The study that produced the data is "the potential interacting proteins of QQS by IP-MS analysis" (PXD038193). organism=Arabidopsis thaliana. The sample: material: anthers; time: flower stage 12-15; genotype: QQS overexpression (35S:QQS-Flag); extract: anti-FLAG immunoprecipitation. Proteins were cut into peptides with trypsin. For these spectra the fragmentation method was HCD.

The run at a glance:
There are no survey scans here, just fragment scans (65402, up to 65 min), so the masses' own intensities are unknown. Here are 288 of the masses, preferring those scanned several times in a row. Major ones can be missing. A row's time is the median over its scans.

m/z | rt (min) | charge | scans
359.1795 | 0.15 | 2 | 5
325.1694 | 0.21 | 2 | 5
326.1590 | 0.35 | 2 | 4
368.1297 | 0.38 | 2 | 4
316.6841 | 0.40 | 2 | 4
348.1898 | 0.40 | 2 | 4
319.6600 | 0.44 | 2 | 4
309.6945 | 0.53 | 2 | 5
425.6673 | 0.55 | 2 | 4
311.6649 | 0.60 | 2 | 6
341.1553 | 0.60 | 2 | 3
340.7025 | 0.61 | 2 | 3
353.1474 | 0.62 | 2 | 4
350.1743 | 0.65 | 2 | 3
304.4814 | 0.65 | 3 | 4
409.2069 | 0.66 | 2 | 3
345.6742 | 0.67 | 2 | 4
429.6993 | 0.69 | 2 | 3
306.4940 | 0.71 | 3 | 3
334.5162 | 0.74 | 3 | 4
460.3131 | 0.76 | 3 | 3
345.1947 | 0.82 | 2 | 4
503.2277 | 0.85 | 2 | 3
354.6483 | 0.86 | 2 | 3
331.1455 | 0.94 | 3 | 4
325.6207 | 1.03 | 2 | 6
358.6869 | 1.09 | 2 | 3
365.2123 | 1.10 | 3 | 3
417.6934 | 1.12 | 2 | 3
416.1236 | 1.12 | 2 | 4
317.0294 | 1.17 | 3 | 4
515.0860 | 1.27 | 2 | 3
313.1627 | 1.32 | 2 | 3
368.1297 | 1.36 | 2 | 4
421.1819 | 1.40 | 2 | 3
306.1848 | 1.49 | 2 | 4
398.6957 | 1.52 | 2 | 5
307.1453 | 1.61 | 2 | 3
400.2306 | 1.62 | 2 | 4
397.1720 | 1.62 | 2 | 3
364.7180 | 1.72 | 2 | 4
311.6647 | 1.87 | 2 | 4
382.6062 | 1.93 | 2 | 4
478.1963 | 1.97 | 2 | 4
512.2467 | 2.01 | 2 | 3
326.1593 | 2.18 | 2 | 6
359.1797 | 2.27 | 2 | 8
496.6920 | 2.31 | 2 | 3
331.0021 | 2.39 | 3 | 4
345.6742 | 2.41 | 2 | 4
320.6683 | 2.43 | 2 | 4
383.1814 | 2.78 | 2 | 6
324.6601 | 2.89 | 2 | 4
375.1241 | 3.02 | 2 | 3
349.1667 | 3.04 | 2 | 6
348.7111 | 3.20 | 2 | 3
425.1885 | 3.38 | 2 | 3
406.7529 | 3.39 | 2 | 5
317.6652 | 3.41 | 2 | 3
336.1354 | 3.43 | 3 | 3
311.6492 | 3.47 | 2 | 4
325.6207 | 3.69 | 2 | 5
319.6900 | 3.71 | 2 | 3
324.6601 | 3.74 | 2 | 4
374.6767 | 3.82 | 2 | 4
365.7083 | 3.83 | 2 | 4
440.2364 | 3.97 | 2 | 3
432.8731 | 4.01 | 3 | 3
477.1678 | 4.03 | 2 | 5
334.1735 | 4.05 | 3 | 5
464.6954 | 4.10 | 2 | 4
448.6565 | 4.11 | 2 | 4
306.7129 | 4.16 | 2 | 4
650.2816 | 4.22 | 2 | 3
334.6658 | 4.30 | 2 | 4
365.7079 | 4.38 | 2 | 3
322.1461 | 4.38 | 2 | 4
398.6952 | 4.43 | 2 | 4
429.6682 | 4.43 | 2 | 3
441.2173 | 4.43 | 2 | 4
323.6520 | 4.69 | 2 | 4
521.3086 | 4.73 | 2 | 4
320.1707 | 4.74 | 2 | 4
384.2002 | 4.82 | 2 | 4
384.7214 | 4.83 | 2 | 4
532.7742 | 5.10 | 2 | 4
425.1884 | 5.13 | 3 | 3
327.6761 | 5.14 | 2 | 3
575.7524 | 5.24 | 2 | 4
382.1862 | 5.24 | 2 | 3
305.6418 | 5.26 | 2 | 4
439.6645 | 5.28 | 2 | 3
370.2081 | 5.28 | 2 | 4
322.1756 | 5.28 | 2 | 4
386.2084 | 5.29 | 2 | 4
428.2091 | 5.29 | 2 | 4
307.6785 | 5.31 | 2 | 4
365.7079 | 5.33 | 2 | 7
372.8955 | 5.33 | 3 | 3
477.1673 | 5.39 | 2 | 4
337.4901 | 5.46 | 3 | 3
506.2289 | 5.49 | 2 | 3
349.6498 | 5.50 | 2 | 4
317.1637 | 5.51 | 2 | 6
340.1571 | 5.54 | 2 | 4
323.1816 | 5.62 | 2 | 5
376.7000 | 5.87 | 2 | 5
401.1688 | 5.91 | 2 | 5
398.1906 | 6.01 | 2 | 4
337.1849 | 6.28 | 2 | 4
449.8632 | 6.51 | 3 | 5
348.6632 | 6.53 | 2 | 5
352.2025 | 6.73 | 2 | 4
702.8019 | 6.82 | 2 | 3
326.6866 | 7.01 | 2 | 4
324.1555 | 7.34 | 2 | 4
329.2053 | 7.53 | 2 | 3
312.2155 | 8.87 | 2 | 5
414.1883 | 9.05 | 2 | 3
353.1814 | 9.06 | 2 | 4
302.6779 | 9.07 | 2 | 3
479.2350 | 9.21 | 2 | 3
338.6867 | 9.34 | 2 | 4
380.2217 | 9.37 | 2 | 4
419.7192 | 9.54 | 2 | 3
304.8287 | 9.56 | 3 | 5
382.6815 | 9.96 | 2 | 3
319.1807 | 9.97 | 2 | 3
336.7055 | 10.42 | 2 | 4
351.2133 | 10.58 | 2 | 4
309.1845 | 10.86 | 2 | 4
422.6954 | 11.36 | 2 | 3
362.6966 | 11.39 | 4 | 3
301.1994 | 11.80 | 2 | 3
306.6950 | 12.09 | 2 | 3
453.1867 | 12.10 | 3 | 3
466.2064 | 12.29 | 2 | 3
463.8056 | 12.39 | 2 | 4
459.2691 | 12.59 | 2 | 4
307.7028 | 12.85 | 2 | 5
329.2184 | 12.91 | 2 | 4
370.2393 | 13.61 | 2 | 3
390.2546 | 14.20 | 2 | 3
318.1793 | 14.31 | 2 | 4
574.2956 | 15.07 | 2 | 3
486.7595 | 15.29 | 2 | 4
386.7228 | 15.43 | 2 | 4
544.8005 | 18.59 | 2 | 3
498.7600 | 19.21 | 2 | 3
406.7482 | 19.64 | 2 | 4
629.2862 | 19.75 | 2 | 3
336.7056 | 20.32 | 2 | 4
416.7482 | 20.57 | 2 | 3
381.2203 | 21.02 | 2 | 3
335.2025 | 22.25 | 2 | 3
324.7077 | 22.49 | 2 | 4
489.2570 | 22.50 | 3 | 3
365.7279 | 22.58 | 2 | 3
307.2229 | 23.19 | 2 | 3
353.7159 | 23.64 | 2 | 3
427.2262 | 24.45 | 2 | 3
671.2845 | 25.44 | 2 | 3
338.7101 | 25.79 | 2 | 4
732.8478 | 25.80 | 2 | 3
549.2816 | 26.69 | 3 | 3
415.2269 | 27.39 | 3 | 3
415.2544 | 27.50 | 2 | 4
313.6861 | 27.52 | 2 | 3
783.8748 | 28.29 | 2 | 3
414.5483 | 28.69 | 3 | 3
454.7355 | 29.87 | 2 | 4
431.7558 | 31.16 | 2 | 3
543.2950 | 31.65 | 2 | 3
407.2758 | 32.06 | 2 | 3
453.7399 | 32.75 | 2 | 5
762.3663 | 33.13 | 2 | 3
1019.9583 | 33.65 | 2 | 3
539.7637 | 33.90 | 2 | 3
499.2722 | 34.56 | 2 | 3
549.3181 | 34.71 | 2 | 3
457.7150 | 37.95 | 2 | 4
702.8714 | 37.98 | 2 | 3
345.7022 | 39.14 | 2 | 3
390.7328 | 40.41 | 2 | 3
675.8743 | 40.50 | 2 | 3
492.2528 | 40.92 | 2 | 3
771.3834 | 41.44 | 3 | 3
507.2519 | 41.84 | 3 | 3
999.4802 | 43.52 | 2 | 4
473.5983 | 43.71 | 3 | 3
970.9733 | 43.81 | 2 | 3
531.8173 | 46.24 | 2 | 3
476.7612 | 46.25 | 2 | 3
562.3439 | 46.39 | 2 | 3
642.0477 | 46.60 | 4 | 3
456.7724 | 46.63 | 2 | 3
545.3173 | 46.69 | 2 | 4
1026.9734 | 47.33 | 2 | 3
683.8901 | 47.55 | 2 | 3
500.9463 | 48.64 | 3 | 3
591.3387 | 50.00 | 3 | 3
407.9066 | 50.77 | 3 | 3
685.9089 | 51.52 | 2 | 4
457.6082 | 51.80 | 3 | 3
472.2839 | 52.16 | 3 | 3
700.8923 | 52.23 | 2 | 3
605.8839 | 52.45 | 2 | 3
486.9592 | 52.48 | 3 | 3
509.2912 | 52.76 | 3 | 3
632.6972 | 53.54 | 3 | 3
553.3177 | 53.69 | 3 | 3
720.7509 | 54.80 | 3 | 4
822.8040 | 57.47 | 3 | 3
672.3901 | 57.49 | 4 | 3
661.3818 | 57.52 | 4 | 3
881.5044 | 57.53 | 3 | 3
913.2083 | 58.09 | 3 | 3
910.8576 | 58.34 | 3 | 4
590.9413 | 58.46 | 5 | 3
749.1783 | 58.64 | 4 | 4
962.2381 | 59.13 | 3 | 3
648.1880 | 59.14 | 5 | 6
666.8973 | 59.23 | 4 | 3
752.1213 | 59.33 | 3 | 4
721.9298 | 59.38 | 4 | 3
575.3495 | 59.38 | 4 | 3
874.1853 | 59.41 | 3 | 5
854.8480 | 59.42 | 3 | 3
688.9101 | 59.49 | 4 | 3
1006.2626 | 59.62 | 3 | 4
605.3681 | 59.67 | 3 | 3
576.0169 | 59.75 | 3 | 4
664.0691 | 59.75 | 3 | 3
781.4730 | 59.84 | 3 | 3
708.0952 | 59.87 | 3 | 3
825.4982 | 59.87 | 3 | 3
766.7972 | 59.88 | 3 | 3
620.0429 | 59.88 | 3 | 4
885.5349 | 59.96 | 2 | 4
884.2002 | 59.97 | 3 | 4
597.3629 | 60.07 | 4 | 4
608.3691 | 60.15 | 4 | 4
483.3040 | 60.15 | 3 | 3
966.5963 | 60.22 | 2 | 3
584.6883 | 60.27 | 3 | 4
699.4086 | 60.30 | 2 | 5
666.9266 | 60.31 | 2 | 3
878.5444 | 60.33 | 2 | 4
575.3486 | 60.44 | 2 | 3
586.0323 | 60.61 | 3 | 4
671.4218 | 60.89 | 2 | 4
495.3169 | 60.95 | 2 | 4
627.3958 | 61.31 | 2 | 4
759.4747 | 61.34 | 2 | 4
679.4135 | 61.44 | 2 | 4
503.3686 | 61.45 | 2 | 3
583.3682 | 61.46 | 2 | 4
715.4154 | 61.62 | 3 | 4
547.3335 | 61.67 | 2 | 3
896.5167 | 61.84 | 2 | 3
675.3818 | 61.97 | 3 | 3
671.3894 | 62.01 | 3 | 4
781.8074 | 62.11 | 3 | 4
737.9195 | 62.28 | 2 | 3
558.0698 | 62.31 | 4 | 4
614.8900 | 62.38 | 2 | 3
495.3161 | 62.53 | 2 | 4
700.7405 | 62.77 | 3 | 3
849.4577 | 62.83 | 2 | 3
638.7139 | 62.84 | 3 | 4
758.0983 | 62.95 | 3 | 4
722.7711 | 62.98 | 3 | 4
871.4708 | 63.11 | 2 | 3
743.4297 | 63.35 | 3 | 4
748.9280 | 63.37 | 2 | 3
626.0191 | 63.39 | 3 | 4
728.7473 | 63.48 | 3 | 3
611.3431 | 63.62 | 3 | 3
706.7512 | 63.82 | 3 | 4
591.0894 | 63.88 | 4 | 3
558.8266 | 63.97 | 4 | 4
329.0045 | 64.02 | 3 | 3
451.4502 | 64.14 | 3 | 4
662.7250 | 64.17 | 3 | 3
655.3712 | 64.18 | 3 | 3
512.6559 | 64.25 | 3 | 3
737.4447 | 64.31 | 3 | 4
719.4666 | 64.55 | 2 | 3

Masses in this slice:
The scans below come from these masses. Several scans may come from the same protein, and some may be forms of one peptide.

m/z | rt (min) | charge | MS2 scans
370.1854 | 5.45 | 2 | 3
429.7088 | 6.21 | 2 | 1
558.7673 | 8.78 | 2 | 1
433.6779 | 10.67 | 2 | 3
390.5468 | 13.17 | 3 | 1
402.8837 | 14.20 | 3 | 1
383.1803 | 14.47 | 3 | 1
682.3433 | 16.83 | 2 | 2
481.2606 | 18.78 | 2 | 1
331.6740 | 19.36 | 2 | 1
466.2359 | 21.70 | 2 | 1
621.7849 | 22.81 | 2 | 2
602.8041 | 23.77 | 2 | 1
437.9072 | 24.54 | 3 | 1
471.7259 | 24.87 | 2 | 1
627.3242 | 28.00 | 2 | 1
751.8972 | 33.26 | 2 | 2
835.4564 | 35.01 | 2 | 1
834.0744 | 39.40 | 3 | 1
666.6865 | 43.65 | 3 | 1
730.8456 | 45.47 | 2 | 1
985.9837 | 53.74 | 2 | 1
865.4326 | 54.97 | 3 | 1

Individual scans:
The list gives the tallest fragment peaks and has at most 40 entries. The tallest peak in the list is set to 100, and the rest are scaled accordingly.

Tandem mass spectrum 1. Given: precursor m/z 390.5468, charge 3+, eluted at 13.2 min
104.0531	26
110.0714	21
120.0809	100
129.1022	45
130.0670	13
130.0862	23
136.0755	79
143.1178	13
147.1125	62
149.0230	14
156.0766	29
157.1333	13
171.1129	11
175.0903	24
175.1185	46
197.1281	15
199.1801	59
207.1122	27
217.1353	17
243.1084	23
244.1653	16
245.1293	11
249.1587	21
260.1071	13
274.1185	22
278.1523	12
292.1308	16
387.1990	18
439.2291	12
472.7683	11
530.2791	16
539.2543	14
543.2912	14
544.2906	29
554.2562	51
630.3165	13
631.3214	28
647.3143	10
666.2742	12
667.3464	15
Fragment matches: y1 at 175.1185 | a2 at 199.1801 | immonium H at 110.0714
Ranked matches:
#1 LLAEVASSHSR (0.55)
Protein: Probable protein phosphatase 2C 26 (At2g30170, O64730), if the peptide is right

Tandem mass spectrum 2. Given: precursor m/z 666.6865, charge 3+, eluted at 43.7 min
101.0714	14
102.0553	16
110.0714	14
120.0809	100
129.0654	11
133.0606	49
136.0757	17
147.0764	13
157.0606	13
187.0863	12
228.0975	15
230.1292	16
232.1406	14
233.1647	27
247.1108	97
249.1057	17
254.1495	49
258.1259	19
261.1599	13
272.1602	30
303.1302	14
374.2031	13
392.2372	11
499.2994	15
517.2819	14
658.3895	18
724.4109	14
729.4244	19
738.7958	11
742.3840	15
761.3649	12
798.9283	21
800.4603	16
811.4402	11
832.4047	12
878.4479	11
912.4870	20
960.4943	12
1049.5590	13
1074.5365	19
Fragment matches: y2 at 232.1406 | y5 at 499.2994 | y7 at 724.4109 | y8 at 811.4402 | y9 at 912.4870 | y10 at 1049.5590 | y14 2+ at 742.3840 | y15 2+ at 798.9283 | b4 at 303.1302 | b2-H2O at 157.0606 | b3-H2O at 228.0975 | a2 at 147.0764 | internal LSA-H2O at 254.1495 | internal LSA at 272.1602 | immonium Q at 101.0714 | immonium H at 110.0714 | immonium Y at 136.0757
Ranked matches:
#1 SSAGVLSAYLHTSPQPGLGR (0.90)
Protein: Elongation factor Ts, mitochondrial (EFTS, Q5XF75)

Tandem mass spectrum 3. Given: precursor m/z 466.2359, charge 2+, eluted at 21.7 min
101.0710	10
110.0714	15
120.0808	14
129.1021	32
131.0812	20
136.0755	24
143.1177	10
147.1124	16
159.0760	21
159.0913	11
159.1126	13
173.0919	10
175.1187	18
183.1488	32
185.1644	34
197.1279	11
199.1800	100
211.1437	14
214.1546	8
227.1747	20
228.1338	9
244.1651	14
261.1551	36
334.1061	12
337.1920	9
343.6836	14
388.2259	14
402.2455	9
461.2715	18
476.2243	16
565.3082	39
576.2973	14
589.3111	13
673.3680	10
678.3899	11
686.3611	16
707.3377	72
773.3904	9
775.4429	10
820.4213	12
Fragment matches: y1 at 175.1187 | y3 at 476.2243 | y4 at 589.3111 | y5 at 686.3611 | y5 2+ at 343.6836 | y6 at 773.3904 | b2 at 159.0760 | a2 at 131.0812 | immonium W at 159.0913
Ranked matches:
#1 SASPIWDR (0.99)
Protein: Long chain acyl-CoA synthetase 6, peroxisomal (LACS6, Q8LPS1)

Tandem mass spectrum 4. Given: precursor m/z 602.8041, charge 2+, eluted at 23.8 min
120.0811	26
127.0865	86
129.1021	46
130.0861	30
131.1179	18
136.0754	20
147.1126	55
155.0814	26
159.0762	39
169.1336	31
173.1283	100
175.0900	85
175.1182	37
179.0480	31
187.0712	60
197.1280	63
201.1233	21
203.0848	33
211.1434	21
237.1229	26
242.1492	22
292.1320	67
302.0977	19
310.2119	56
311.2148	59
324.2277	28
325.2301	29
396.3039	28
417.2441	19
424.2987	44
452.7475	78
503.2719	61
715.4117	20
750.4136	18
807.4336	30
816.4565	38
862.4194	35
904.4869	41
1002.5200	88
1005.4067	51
Fragment matches: y1 at 175.1182 | y3 at 417.2441 | y6 at 715.4117 | y7 at 816.4565 | y9 at 1002.5200 | b2 at 203.0848 | a2 at 175.0900
Ranked matches:
#1 AMGETNALLER (0.99)
Protein: Putative methyltransferase At1g22800, mitochondrial (At1g22800, O80543)
Looks chimeric with: DADPGFGSLQAK, charge 2, m/z 603.29; its peaks: y1 at 147.1126 | b2 at 187.0712 | b3 at 302.0977 | y7 at 750.4136 | y8 at 807.4336 | y9 at 904.4869

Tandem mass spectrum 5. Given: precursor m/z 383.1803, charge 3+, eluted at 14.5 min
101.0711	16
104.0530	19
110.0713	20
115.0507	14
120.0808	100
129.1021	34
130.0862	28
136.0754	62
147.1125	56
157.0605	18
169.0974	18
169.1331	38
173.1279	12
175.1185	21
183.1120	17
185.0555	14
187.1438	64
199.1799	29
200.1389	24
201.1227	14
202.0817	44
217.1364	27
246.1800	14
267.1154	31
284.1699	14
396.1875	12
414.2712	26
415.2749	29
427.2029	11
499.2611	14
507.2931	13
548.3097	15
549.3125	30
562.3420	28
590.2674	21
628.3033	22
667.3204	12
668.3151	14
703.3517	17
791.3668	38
Fragment matches: y1 at 175.1185 | y3 at 427.2029 | y4 at 590.2674 | y5 at 703.3517 | immonium H at 110.0713 | immonium Y at 136.0754
Ranked matches:
#1 GC[Carbamidomethyl]NLLYHDR (0.70)
Protein: Formate dehydrogenase, chloroplastic/mitochondrial (FDH1, Q9S7E4), if the peptide is right

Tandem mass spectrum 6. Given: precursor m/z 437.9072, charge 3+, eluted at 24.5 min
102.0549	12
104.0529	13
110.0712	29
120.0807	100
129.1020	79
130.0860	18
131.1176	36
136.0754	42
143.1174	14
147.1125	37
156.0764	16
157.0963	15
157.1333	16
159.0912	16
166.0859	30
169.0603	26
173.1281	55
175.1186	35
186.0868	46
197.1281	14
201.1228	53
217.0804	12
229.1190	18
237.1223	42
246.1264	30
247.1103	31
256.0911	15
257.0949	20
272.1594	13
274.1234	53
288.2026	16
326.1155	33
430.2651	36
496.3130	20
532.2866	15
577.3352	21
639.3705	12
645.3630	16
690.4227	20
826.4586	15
Fragment matches: y1 at 147.1125 | y8 at 826.4586 | b2 at 157.0963 | y1-NH3 at 130.0860 | y2-NH3 at 201.1228 | y3-NH3 at 272.1594 | a2 at 129.1020 | immonium E at 102.0549 | immonium M at 104.0529 | immonium H at 110.0712
Ranked matches:
#1 VGSELAMHVVAAK (0.65)
Protein: Elongation factor Ts, mitochondrial (EFTS, Q5XF75), if the peptide is right

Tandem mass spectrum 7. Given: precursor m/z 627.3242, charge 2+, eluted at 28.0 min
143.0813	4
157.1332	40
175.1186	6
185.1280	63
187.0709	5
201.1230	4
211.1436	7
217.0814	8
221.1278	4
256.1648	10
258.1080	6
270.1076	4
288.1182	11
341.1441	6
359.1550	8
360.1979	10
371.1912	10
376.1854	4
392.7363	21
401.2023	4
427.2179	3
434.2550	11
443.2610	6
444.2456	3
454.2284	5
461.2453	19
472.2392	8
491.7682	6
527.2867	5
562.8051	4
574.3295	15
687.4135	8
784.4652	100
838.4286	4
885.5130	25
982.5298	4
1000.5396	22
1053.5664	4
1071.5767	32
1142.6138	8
Fragment matches: y7 at 838.4286
Ranked matches:
#1 GSATVSFTDLQK (0.60)
Protein: Putative methyltransferase At1g22800, mitochondrial (At1g22800, O80543), if the peptide is right

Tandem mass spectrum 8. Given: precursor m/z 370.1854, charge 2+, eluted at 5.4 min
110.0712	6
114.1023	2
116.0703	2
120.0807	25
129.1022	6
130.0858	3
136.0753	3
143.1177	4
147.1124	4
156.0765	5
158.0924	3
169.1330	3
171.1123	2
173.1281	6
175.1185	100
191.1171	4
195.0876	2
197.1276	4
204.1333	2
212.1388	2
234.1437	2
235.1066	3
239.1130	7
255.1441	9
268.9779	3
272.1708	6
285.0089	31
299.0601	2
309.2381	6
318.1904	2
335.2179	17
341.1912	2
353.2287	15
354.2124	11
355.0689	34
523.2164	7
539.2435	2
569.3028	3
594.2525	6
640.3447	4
Fragment matches: y1 at 147.1124 | y2 at 204.1333 | y5 at 539.2435 | y1-H2O at 129.1022 | y1-NH3 at 130.0858 | a2 at 173.1281 | immonium Y at 136.0753
Ranked matches:
#1 TVYGDGK (0.60)
Protein: UDP-glucuronic acid decarboxylase 4 (UXS4, Q8S8T4) (or a close relative), if the peptide is right

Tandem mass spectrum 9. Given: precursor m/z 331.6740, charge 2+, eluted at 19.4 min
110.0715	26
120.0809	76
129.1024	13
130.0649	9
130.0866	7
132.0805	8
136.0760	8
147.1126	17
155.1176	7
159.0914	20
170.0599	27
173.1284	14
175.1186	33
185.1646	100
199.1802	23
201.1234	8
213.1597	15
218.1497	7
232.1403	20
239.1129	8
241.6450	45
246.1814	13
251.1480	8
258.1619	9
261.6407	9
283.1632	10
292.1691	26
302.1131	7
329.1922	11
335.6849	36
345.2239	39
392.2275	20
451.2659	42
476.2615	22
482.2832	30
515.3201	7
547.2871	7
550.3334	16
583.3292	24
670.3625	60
Fragment matches: none
Ranked matches: not identified

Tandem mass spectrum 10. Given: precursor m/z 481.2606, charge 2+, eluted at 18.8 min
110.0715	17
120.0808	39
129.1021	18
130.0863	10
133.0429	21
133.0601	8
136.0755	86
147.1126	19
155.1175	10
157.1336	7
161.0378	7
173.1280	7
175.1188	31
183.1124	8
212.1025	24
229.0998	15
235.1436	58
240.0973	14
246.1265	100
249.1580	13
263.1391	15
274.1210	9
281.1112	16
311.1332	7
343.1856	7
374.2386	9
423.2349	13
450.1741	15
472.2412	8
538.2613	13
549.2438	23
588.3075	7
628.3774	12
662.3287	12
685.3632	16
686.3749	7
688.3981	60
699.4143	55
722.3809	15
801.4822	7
Fragment matches: y1 at 147.1126 | y4 at 374.2386 | y8 at 688.3981 | y9 at 801.4822 | b2 at 274.1210 | y1-H2O at 129.1021 | y1-NH3 at 130.0863 | a1 at 133.0429 | a2 at 246.1265
Ranked matches:
#1 C[Carbamidomethyl]LGGSLGAVK (0.80)
Protein: Putative methyltransferase At1g22800, mitochondrial (At1g22800, O80543), if the peptide is right

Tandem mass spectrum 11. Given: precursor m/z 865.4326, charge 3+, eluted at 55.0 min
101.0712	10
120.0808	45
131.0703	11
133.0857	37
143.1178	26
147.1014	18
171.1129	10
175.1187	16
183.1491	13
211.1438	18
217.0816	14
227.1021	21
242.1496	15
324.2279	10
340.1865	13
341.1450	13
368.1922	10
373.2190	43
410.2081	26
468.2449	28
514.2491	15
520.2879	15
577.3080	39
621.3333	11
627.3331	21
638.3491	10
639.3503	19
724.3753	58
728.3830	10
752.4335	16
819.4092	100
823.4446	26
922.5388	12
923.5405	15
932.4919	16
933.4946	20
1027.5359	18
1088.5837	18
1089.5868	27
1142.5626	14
Fragment matches: y1 at 175.1187 | y3 at 373.2190 | y4 at 520.2879 | y5 at 577.3080 | y6 at 724.3753 | y7 at 823.4446 | y9 at 1027.5359 | y10 at 1142.5626 | b2 at 217.0816 | b5 at 514.2491 | b6 at 627.3331 | b7 at 728.3830 | internal PI-CO at 183.1491 | internal PI at 211.1438 | internal PII at 324.2279 | internal PNE at 341.1450 | immonium F at 120.0808
Ranked matches:
#1 SESPIITPNELAEADGFVFGFPTR (0.99)
Protein: NAD(P)H dehydrogenase (quinone) FQR1 (FQR1, Q9LSQ5)
Looks chimeric with: ISAPAAQLGLPELQLGVIPGFGGTQR, charge 3, m/z 864.15; its peaks: b8 at 752.4335 | y8 at 819.4092 | b10 at 922.5388 | y9 at 932.4919 | y11 at 1088.5837

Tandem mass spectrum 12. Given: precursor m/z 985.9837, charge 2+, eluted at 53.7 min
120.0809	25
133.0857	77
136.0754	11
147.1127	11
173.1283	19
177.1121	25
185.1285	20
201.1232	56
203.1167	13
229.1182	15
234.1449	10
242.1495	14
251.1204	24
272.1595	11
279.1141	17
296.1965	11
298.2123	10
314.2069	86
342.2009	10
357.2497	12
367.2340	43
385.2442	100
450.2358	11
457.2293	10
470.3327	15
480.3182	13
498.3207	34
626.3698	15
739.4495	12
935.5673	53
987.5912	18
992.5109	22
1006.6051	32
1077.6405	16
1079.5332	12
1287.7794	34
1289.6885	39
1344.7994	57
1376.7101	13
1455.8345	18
Fragment matches: y1 at 147.1127 | y8 at 992.5109 | y9 at 1079.5332 | y11 at 1289.6885 | y12 at 1376.7101 | b2 at 279.1141 | a2 at 251.1204 | immonium F at 120.0809
Ranked matches:
#1 FMTSGASPLSPEVMEFLK (0.90)
Protein: Long chain acyl-CoA synthetase 6, peroxisomal (LACS6, Q8LPS1)
Looks chimeric with: SLLALQGPLAAPVLQHLTK, charge 2, m/z 985.59; its peaks: b2 at 201.1232 | b3 at 314.2069 | b4 at 385.2442 | y6 at 739.4495 | y8 at 935.5673 | y9 at 1006.6051 | y10 at 1077.6405 | y12 at 1287.7794 | y13 at 1344.7994

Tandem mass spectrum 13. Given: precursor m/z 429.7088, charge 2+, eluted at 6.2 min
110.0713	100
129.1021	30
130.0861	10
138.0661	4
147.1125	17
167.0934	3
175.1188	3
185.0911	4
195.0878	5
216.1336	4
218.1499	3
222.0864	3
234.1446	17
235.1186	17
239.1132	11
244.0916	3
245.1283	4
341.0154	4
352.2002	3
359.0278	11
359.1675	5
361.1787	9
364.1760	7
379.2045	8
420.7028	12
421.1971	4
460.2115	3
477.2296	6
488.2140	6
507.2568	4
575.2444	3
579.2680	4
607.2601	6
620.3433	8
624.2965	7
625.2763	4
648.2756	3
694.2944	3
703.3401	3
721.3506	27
Fragment matches: y1 at 147.1125 | y2 at 234.1446 | y4 at 477.2296 | y5 at 624.2965 | y6 at 721.3506 | y6 2+ at 361.1787 | b2 at 235.1186 | b5 at 625.2763 | y1-H2O at 129.1021 | y1-NH3 at 130.0861 | y2-H2O at 216.1336 | y6-H2O at 703.3401 | b3-H2O at 364.1760 | b5-H2O at 607.2601 | b6-H2O at 694.2944 | precursor-H2O 2+ at 420.7028 | precursor-NH3 2+ at 421.1971 | internal NE at 244.0916 | internal PF at 245.1283 | internal PFNE at 488.2140 | internal PFNES at 575.2444 | immonium H at 110.0713
Ranked matches:
#1 HPFNESK (0.99)
Protein: Nicotinate phosphoribosyltransferase 1 (NAPRT1, Q8RWM2) (or a close relative)

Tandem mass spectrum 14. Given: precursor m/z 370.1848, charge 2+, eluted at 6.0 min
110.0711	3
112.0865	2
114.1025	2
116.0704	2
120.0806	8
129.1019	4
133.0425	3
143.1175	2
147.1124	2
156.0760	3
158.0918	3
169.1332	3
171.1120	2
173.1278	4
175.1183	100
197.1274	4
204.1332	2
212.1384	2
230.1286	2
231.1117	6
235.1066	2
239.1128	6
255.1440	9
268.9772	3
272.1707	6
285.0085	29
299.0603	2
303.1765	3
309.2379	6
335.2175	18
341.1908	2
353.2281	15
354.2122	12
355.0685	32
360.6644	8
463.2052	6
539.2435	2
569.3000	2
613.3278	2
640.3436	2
Fragment matches: y1 at 147.1124 | y2 at 204.1332 | y5 at 539.2435 | y1-H2O at 129.1019 | a2 at 173.1278
Ranked matches:
#1 TVYGDGK (0.45)
Protein: UDP-glucuronic acid decarboxylase 4 (UXS4, Q8S8T4) (or a close relative), if the peptide is right

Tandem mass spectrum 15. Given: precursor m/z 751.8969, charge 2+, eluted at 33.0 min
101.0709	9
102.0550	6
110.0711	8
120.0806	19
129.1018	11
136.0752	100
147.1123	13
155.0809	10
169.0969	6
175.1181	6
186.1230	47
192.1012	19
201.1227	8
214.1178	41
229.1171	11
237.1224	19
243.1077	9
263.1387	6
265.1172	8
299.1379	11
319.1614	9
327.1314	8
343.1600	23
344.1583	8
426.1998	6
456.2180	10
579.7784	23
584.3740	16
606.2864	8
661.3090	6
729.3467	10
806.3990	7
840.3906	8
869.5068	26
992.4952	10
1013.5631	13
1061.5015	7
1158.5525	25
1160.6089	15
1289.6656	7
Fragment matches: y1 at 147.1123 | y5 at 584.3740 | y8 at 869.5068 | y10 at 1013.5631 | y12 at 1289.6656 | b2 at 214.1178 | b3 at 343.1600 | y1-H2O at 129.1018 | a2 at 186.1230 | immonium Q at 101.0709 | immonium E at 102.0550 | immonium F at 120.0806
Ranked matches:
#1 NVEFGSPSTPVQIK (0.90)
Protein: UPF0496 protein At2g18630 (At2g18630, Q56XQ0)
Looks chimeric with: YTGGQVYYYPGFQSSVHGDK, charge 3, m/z 751.68; its peaks: b2 at 265.1172 | y3 at 319.1614 | y4 at 456.2180 | b6 at 606.2864 | y7 at 729.3467 | y10 at 1061.5015 | y11 at 1158.5525

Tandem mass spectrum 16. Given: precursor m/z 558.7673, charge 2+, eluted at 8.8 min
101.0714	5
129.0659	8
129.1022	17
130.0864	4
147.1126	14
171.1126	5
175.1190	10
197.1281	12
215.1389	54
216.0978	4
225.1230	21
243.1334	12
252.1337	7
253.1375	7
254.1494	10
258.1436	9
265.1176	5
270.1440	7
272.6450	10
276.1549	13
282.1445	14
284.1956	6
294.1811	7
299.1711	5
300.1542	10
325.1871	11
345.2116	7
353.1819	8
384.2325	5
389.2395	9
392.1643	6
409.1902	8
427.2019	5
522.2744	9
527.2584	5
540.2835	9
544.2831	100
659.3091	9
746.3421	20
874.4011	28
Fragment matches: y1 at 175.1190 | y5 at 544.2831 | y5 2+ at 272.6450 | y6 at 659.3091 | y7 at 746.3421 | y8 2+ at 409.1902 | y9 at 874.4011 | b2 at 243.1334 | b3 at 300.1542 | y5-NH3 at 527.2584 | b2-H2O at 225.1230 | b3-H2O at 282.1445 | b4-H2O at 353.1819 | a2 at 215.1389 | internal GA-CO at 101.0714 | internal GA at 129.0659 | internal LG at 171.1126 | internal GAS at 216.0978
Ranked matches:
#1 ELGASDPSANR (0.99)
Protein: Long chain acyl-CoA synthetase 6, peroxisomal (LACS6, Q8LPS1)

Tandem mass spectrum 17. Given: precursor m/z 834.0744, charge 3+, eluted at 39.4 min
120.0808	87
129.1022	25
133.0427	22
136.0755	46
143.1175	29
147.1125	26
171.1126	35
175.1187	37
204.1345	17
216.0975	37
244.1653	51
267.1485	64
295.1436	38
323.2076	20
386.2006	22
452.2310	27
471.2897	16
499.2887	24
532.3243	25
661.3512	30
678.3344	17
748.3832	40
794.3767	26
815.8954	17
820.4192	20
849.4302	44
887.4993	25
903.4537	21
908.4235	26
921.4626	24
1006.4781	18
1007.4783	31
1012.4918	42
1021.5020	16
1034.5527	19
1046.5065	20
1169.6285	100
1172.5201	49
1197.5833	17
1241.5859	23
Fragment matches: y1 at 147.1125 | y2 at 244.1653 | y7 at 661.3512 | y8 at 748.3832 | y9 at 849.4302 | y10 at 1012.4918 | y11 at 1172.5201 | y19 2+ at 1006.4781 | b2 at 295.1436 | y1-H2O at 129.1022 | y20-NH3 2+ at 1046.5065 | b11-H2O at 1197.5833 | a2 at 267.1485 | internal VA-CO at 143.1175 | internal VA at 171.1126 | internal PPK at 323.2076 | immonium F at 120.0808 | immonium C(cam) at 133.0427 | immonium Y at 136.0755
Ranked matches:
#1 FFPPKPDDVATIC[Carbamidomethyl]YTSGTTGTPK (0.90)
Protein: Long chain acyl-CoA synthetase 6, peroxisomal (LACS6, Q8LPS1)

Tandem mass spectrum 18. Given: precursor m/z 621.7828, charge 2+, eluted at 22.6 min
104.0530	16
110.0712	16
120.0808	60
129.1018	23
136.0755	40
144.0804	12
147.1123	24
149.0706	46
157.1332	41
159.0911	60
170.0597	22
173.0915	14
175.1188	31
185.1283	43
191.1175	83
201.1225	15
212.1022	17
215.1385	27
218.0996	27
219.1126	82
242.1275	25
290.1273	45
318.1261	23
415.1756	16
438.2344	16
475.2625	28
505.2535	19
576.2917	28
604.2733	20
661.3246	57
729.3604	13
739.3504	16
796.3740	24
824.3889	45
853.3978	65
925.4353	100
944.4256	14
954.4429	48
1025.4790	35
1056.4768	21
Fragment matches: y1 at 175.1188 | y5 at 475.2625 | y7 at 661.3246 | y8 at 824.3889 | y9 at 925.4353 | y10 at 1056.4768 | b2 at 318.1261 | immonium M at 104.0530 | immonium Y at 136.0755 | immonium W at 159.0911
Ranked matches:
#1 WMTYGEAGTAR (0.99)
Protein: Long chain acyl-CoA synthetase 6, peroxisomal (LACS6, Q8LPS1)
Looks chimeric with: AFATGGYAAMQR, charge 2, m/z 622.30; its peaks: b2 at 219.1126 | y4 at 505.2535 | y5 at 576.2917 | y6 at 739.3504 | y7 at 796.3740 | y8 at 853.3978 | y9 at 954.4429 | y10 at 1025.4790

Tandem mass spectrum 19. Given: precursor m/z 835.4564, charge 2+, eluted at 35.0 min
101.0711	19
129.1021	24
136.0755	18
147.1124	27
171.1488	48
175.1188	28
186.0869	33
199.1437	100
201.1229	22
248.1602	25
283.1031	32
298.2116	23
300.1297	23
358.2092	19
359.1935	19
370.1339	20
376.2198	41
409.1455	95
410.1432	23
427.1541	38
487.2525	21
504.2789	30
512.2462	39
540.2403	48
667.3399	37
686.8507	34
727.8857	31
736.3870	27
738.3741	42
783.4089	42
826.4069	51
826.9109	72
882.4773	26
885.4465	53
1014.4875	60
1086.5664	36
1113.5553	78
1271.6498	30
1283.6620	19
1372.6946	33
Fragment matches: y1 at 175.1188 | y7 at 783.4089 | y8 at 882.4773 | y10 at 1086.5664 | y13 at 1271.6498 | y14 at 1372.6946 | y14 2+ at 686.8507 | y15 2+ at 736.3870 | b2 at 199.1437 | b3 at 298.2116 | a2 at 171.1488
Ranked matches:
#1 VVVTGGAGFVGSHLVDR (0.90)
Protein: UDP-glucuronic acid decarboxylase 4 (UXS4, Q8S8T4) (or a close relative)
Looks chimeric with: QGNSGIVEFAYQQTK, charge 2, m/z 835.42; its peaks: y1 at 147.1124 | b2 at 186.0869 | y2 at 248.1602 | b3 at 300.1297 | y3 at 376.2198 | y4 at 504.2789 | y5 at 667.3399 | y6 at 738.3741 | y7 at 885.4465 | y8 at 1014.4875 | y9 at 1113.5553 | y11 at 1283.6620

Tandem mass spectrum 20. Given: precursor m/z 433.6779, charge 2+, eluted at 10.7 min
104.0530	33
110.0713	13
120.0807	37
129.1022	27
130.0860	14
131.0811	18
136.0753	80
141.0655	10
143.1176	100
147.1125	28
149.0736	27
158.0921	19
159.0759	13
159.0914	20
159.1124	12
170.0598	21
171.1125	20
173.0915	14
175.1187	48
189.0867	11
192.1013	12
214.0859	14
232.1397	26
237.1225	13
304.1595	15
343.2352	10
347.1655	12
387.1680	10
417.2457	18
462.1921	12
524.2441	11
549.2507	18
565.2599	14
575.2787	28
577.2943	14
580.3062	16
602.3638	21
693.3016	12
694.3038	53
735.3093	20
Fragment matches: y1 at 175.1187 | y2 at 232.1397 | y3 at 347.1655 | y4 at 462.1921 | y5 at 575.2787 | y6 at 735.3093 | y1-NH3 at 158.0921 | immonium M at 104.0530
Ranked matches:
#1 MC[Carbamidomethyl]LDDGR (0.50)
#2 MC[Carbamidomethyl]IDDGR (0.50)
Mass alone cannot separate the I and L versions.
Protein: UDP-glucuronic acid decarboxylase 4 (UXS4, Q8S8T4) (or a close relative)

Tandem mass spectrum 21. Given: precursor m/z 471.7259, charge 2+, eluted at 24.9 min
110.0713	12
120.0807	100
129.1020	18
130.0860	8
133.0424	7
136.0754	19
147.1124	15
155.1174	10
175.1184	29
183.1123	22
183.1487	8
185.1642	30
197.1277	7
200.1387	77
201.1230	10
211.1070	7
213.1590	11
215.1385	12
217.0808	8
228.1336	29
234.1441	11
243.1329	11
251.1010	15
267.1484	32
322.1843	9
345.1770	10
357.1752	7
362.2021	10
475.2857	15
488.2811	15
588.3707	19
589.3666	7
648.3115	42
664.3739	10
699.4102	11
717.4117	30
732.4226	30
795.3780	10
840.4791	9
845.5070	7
Fragment matches: y1 at 175.1184 | y4 at 488.2811 | y5 at 648.3115 | y6 at 795.3780 | a2 at 267.1484 | immonium F at 120.0807 | immonium C(cam) at 133.0424
Ranked matches:
#1 FFC[Carbamidomethyl]AIER (0.90)
Protein: Nicotinate phosphoribosyltransferase 1 (NAPRT1, Q8RWM2)

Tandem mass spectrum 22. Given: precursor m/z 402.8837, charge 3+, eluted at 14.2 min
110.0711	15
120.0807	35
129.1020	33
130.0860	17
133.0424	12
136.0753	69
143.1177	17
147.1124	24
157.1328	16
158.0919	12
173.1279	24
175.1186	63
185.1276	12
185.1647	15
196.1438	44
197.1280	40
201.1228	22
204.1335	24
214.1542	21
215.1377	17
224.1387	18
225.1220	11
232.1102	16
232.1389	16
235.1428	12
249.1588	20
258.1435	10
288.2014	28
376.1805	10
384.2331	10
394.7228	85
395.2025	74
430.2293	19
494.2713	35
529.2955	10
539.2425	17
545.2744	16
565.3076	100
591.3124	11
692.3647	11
Fragment matches: y1 at 147.1124 | y2 at 204.1335 | y4 at 376.1805 | y5 at 539.2425 | b2 at 258.1435 | y1-H2O at 129.1020 | y1-NH3 at 130.0860 | immonium Y at 136.0753
Ranked matches:
#1 KEPLTVYGDGK (0.99)
Protein: UDP-glucuronic acid decarboxylase 4 (UXS4, Q8S8T4) (or a close relative)

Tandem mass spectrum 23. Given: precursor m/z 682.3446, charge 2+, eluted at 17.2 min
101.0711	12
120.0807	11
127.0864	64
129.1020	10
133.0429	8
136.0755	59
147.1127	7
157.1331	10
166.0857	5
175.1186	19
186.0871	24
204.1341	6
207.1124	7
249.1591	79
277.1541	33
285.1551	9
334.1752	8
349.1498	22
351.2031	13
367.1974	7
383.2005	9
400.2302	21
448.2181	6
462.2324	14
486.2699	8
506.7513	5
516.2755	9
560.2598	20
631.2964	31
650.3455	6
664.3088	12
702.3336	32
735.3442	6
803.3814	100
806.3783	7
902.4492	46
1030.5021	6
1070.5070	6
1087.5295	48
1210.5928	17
Fragment matches: y1 at 175.1186 | y3 at 400.2302 | y4 at 560.2598 | y5 at 631.2964 | y6 at 702.3336 | y7 at 803.3814 | y8 at 902.4492 | y9 at 1030.5021 | y10 at 1087.5295 | b2 at 277.1541 | b3 at 334.1752 | b4 at 462.2324 | y3-NH3 at 383.2005 | y9-H2O 2+ at 506.7513 | y10-NH3 at 1070.5070 | a2 at 249.1591 | internal GQ at 186.0871 | internal GQV at 285.1551 | internal YGQ at 349.1498 | internal YGQV at 448.2181 | immonium Q at 101.0711 | immonium C(cam) at 133.0429 | immonium Y at 136.0755
Ranked matches:
#1 LYGQVTAAC[Carbamidomethyl]PQR (0.99)
Protein: Glutathione S-transferase F12 (GSTF12, Q9FE46)

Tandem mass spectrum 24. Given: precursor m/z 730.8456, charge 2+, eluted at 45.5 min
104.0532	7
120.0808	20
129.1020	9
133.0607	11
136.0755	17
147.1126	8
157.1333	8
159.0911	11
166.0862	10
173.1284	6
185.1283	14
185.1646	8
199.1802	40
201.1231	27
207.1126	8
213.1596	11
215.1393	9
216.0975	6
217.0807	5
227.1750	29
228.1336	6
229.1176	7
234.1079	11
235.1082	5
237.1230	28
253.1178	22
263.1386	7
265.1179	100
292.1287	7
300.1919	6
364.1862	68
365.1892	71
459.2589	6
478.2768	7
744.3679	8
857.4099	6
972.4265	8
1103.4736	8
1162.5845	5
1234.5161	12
Fragment matches: y1 at 147.1126 | y7 at 857.4099 | y8 at 972.4265 | y9 at 1103.4736 | y10 at 1234.5161 | b2 at 227.1750 | y1-H2O at 129.1020 | a2 at 199.1802 | immonium M at 104.0532 | immonium Y at 136.0755
Ranked matches:
#1 LIMMDTSYDMIK (0.90)
Protein: Putative methyltransferase At1g22800, mitochondrial (At1g22800, O80543)

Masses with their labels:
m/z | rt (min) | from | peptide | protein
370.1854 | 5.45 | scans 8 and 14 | TVYGDGK (uncertain) | UXS4 (or a close relative), if the peptide is right
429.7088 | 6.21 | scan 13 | HPFNESK | NAPRT1 (or a close relative)
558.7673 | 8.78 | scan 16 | ELGASDPSANR | LACS6
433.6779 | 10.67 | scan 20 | MC[Carbamidomethyl]LDDGR (I or L uncertain) | UXS4 (or a close relative)
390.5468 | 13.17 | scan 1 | LLAEVASSHSR (uncertain) | At2g30170, if the peptide is right
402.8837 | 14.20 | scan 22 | KEPLTVYGDGK | UXS4 (or a close relative)
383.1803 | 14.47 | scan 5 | GC[Carbamidomethyl]NLLYHDR (uncertain) | FDH1, if the peptide is right
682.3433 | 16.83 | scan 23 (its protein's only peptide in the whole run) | LYGQVTAAC[Carbamidomethyl]PQR | GSTF12 (rests on one peptide)
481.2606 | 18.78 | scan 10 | C[Carbamidomethyl]LGGSLGAVK (uncertain) | At1g22800, if the peptide is right
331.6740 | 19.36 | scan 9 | not assigned | -
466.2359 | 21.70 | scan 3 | SASPIWDR | LACS6
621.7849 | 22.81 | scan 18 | WMTYGEAGTAR | LACS6
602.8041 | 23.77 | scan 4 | AMGETNALLER | At1g22800
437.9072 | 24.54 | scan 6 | VGSELAMHVVAAK (uncertain) | EFTS, if the peptide is right
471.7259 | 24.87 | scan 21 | FFC[Carbamidomethyl]AIER | NAPRT1
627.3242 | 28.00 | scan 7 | GSATVSFTDLQK (uncertain) | At1g22800, if the peptide is right
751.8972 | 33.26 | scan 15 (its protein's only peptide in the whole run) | NVEFGSPSTPVQIK | At2g18630 (rests on one peptide)
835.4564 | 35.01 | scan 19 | VVVTGGAGFVGSHLVDR | UXS4 (or a close relative)
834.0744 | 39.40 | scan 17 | FFPPKPDDVATIC[Carbamidomethyl]YTSGTTGTPK | LACS6
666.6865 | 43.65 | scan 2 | SSAGVLSAYLHTSPQPGLGR | EFTS
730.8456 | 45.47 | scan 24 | LIMMDTSYDMIK | At1g22800
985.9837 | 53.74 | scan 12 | FMTSGASPLSPEVMEFLK | LACS6
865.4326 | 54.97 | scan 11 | SESPIITPNELAEADGFVFGFPTR | FQR1

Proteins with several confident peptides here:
- Scans 3, 12, 16, 17 and 18: 5 peptides of Long chain acyl-CoA synthetase 6, peroxisomal (LACS6, Q8LPS1). These scans cover residues 118-128, 255-277, 397-404, 420-437 and 689-699 of its 701 residues.
- Scans 4 and 24: 2 peptides of Putative methyltransferase At1g22800, mitochondrial (At1g22800, O80543). These scans cover residues 124-135 and 276-286 of its 355 residues. Scans 7 and 10 may belong here too.
- Scans 13 and 21: 2 peptides of Nicotinate phosphoribosyltransferase 1 (NAPRT1, Q8RWM2). These scans cover residues 347-353 and 469-475 of its 559 residues. 1 of the peptides could also come from a close relative.
- Scans 19, 20 and 22: 3 peptides of UDP-glucuronic acid decarboxylase 4 (UXS4, Q8S8T4). These scans cover residues 123-139, 298-304 and 316-326 of its 443 residues. Each could also come from a close relative. Scans 8 and 14 may belong here too.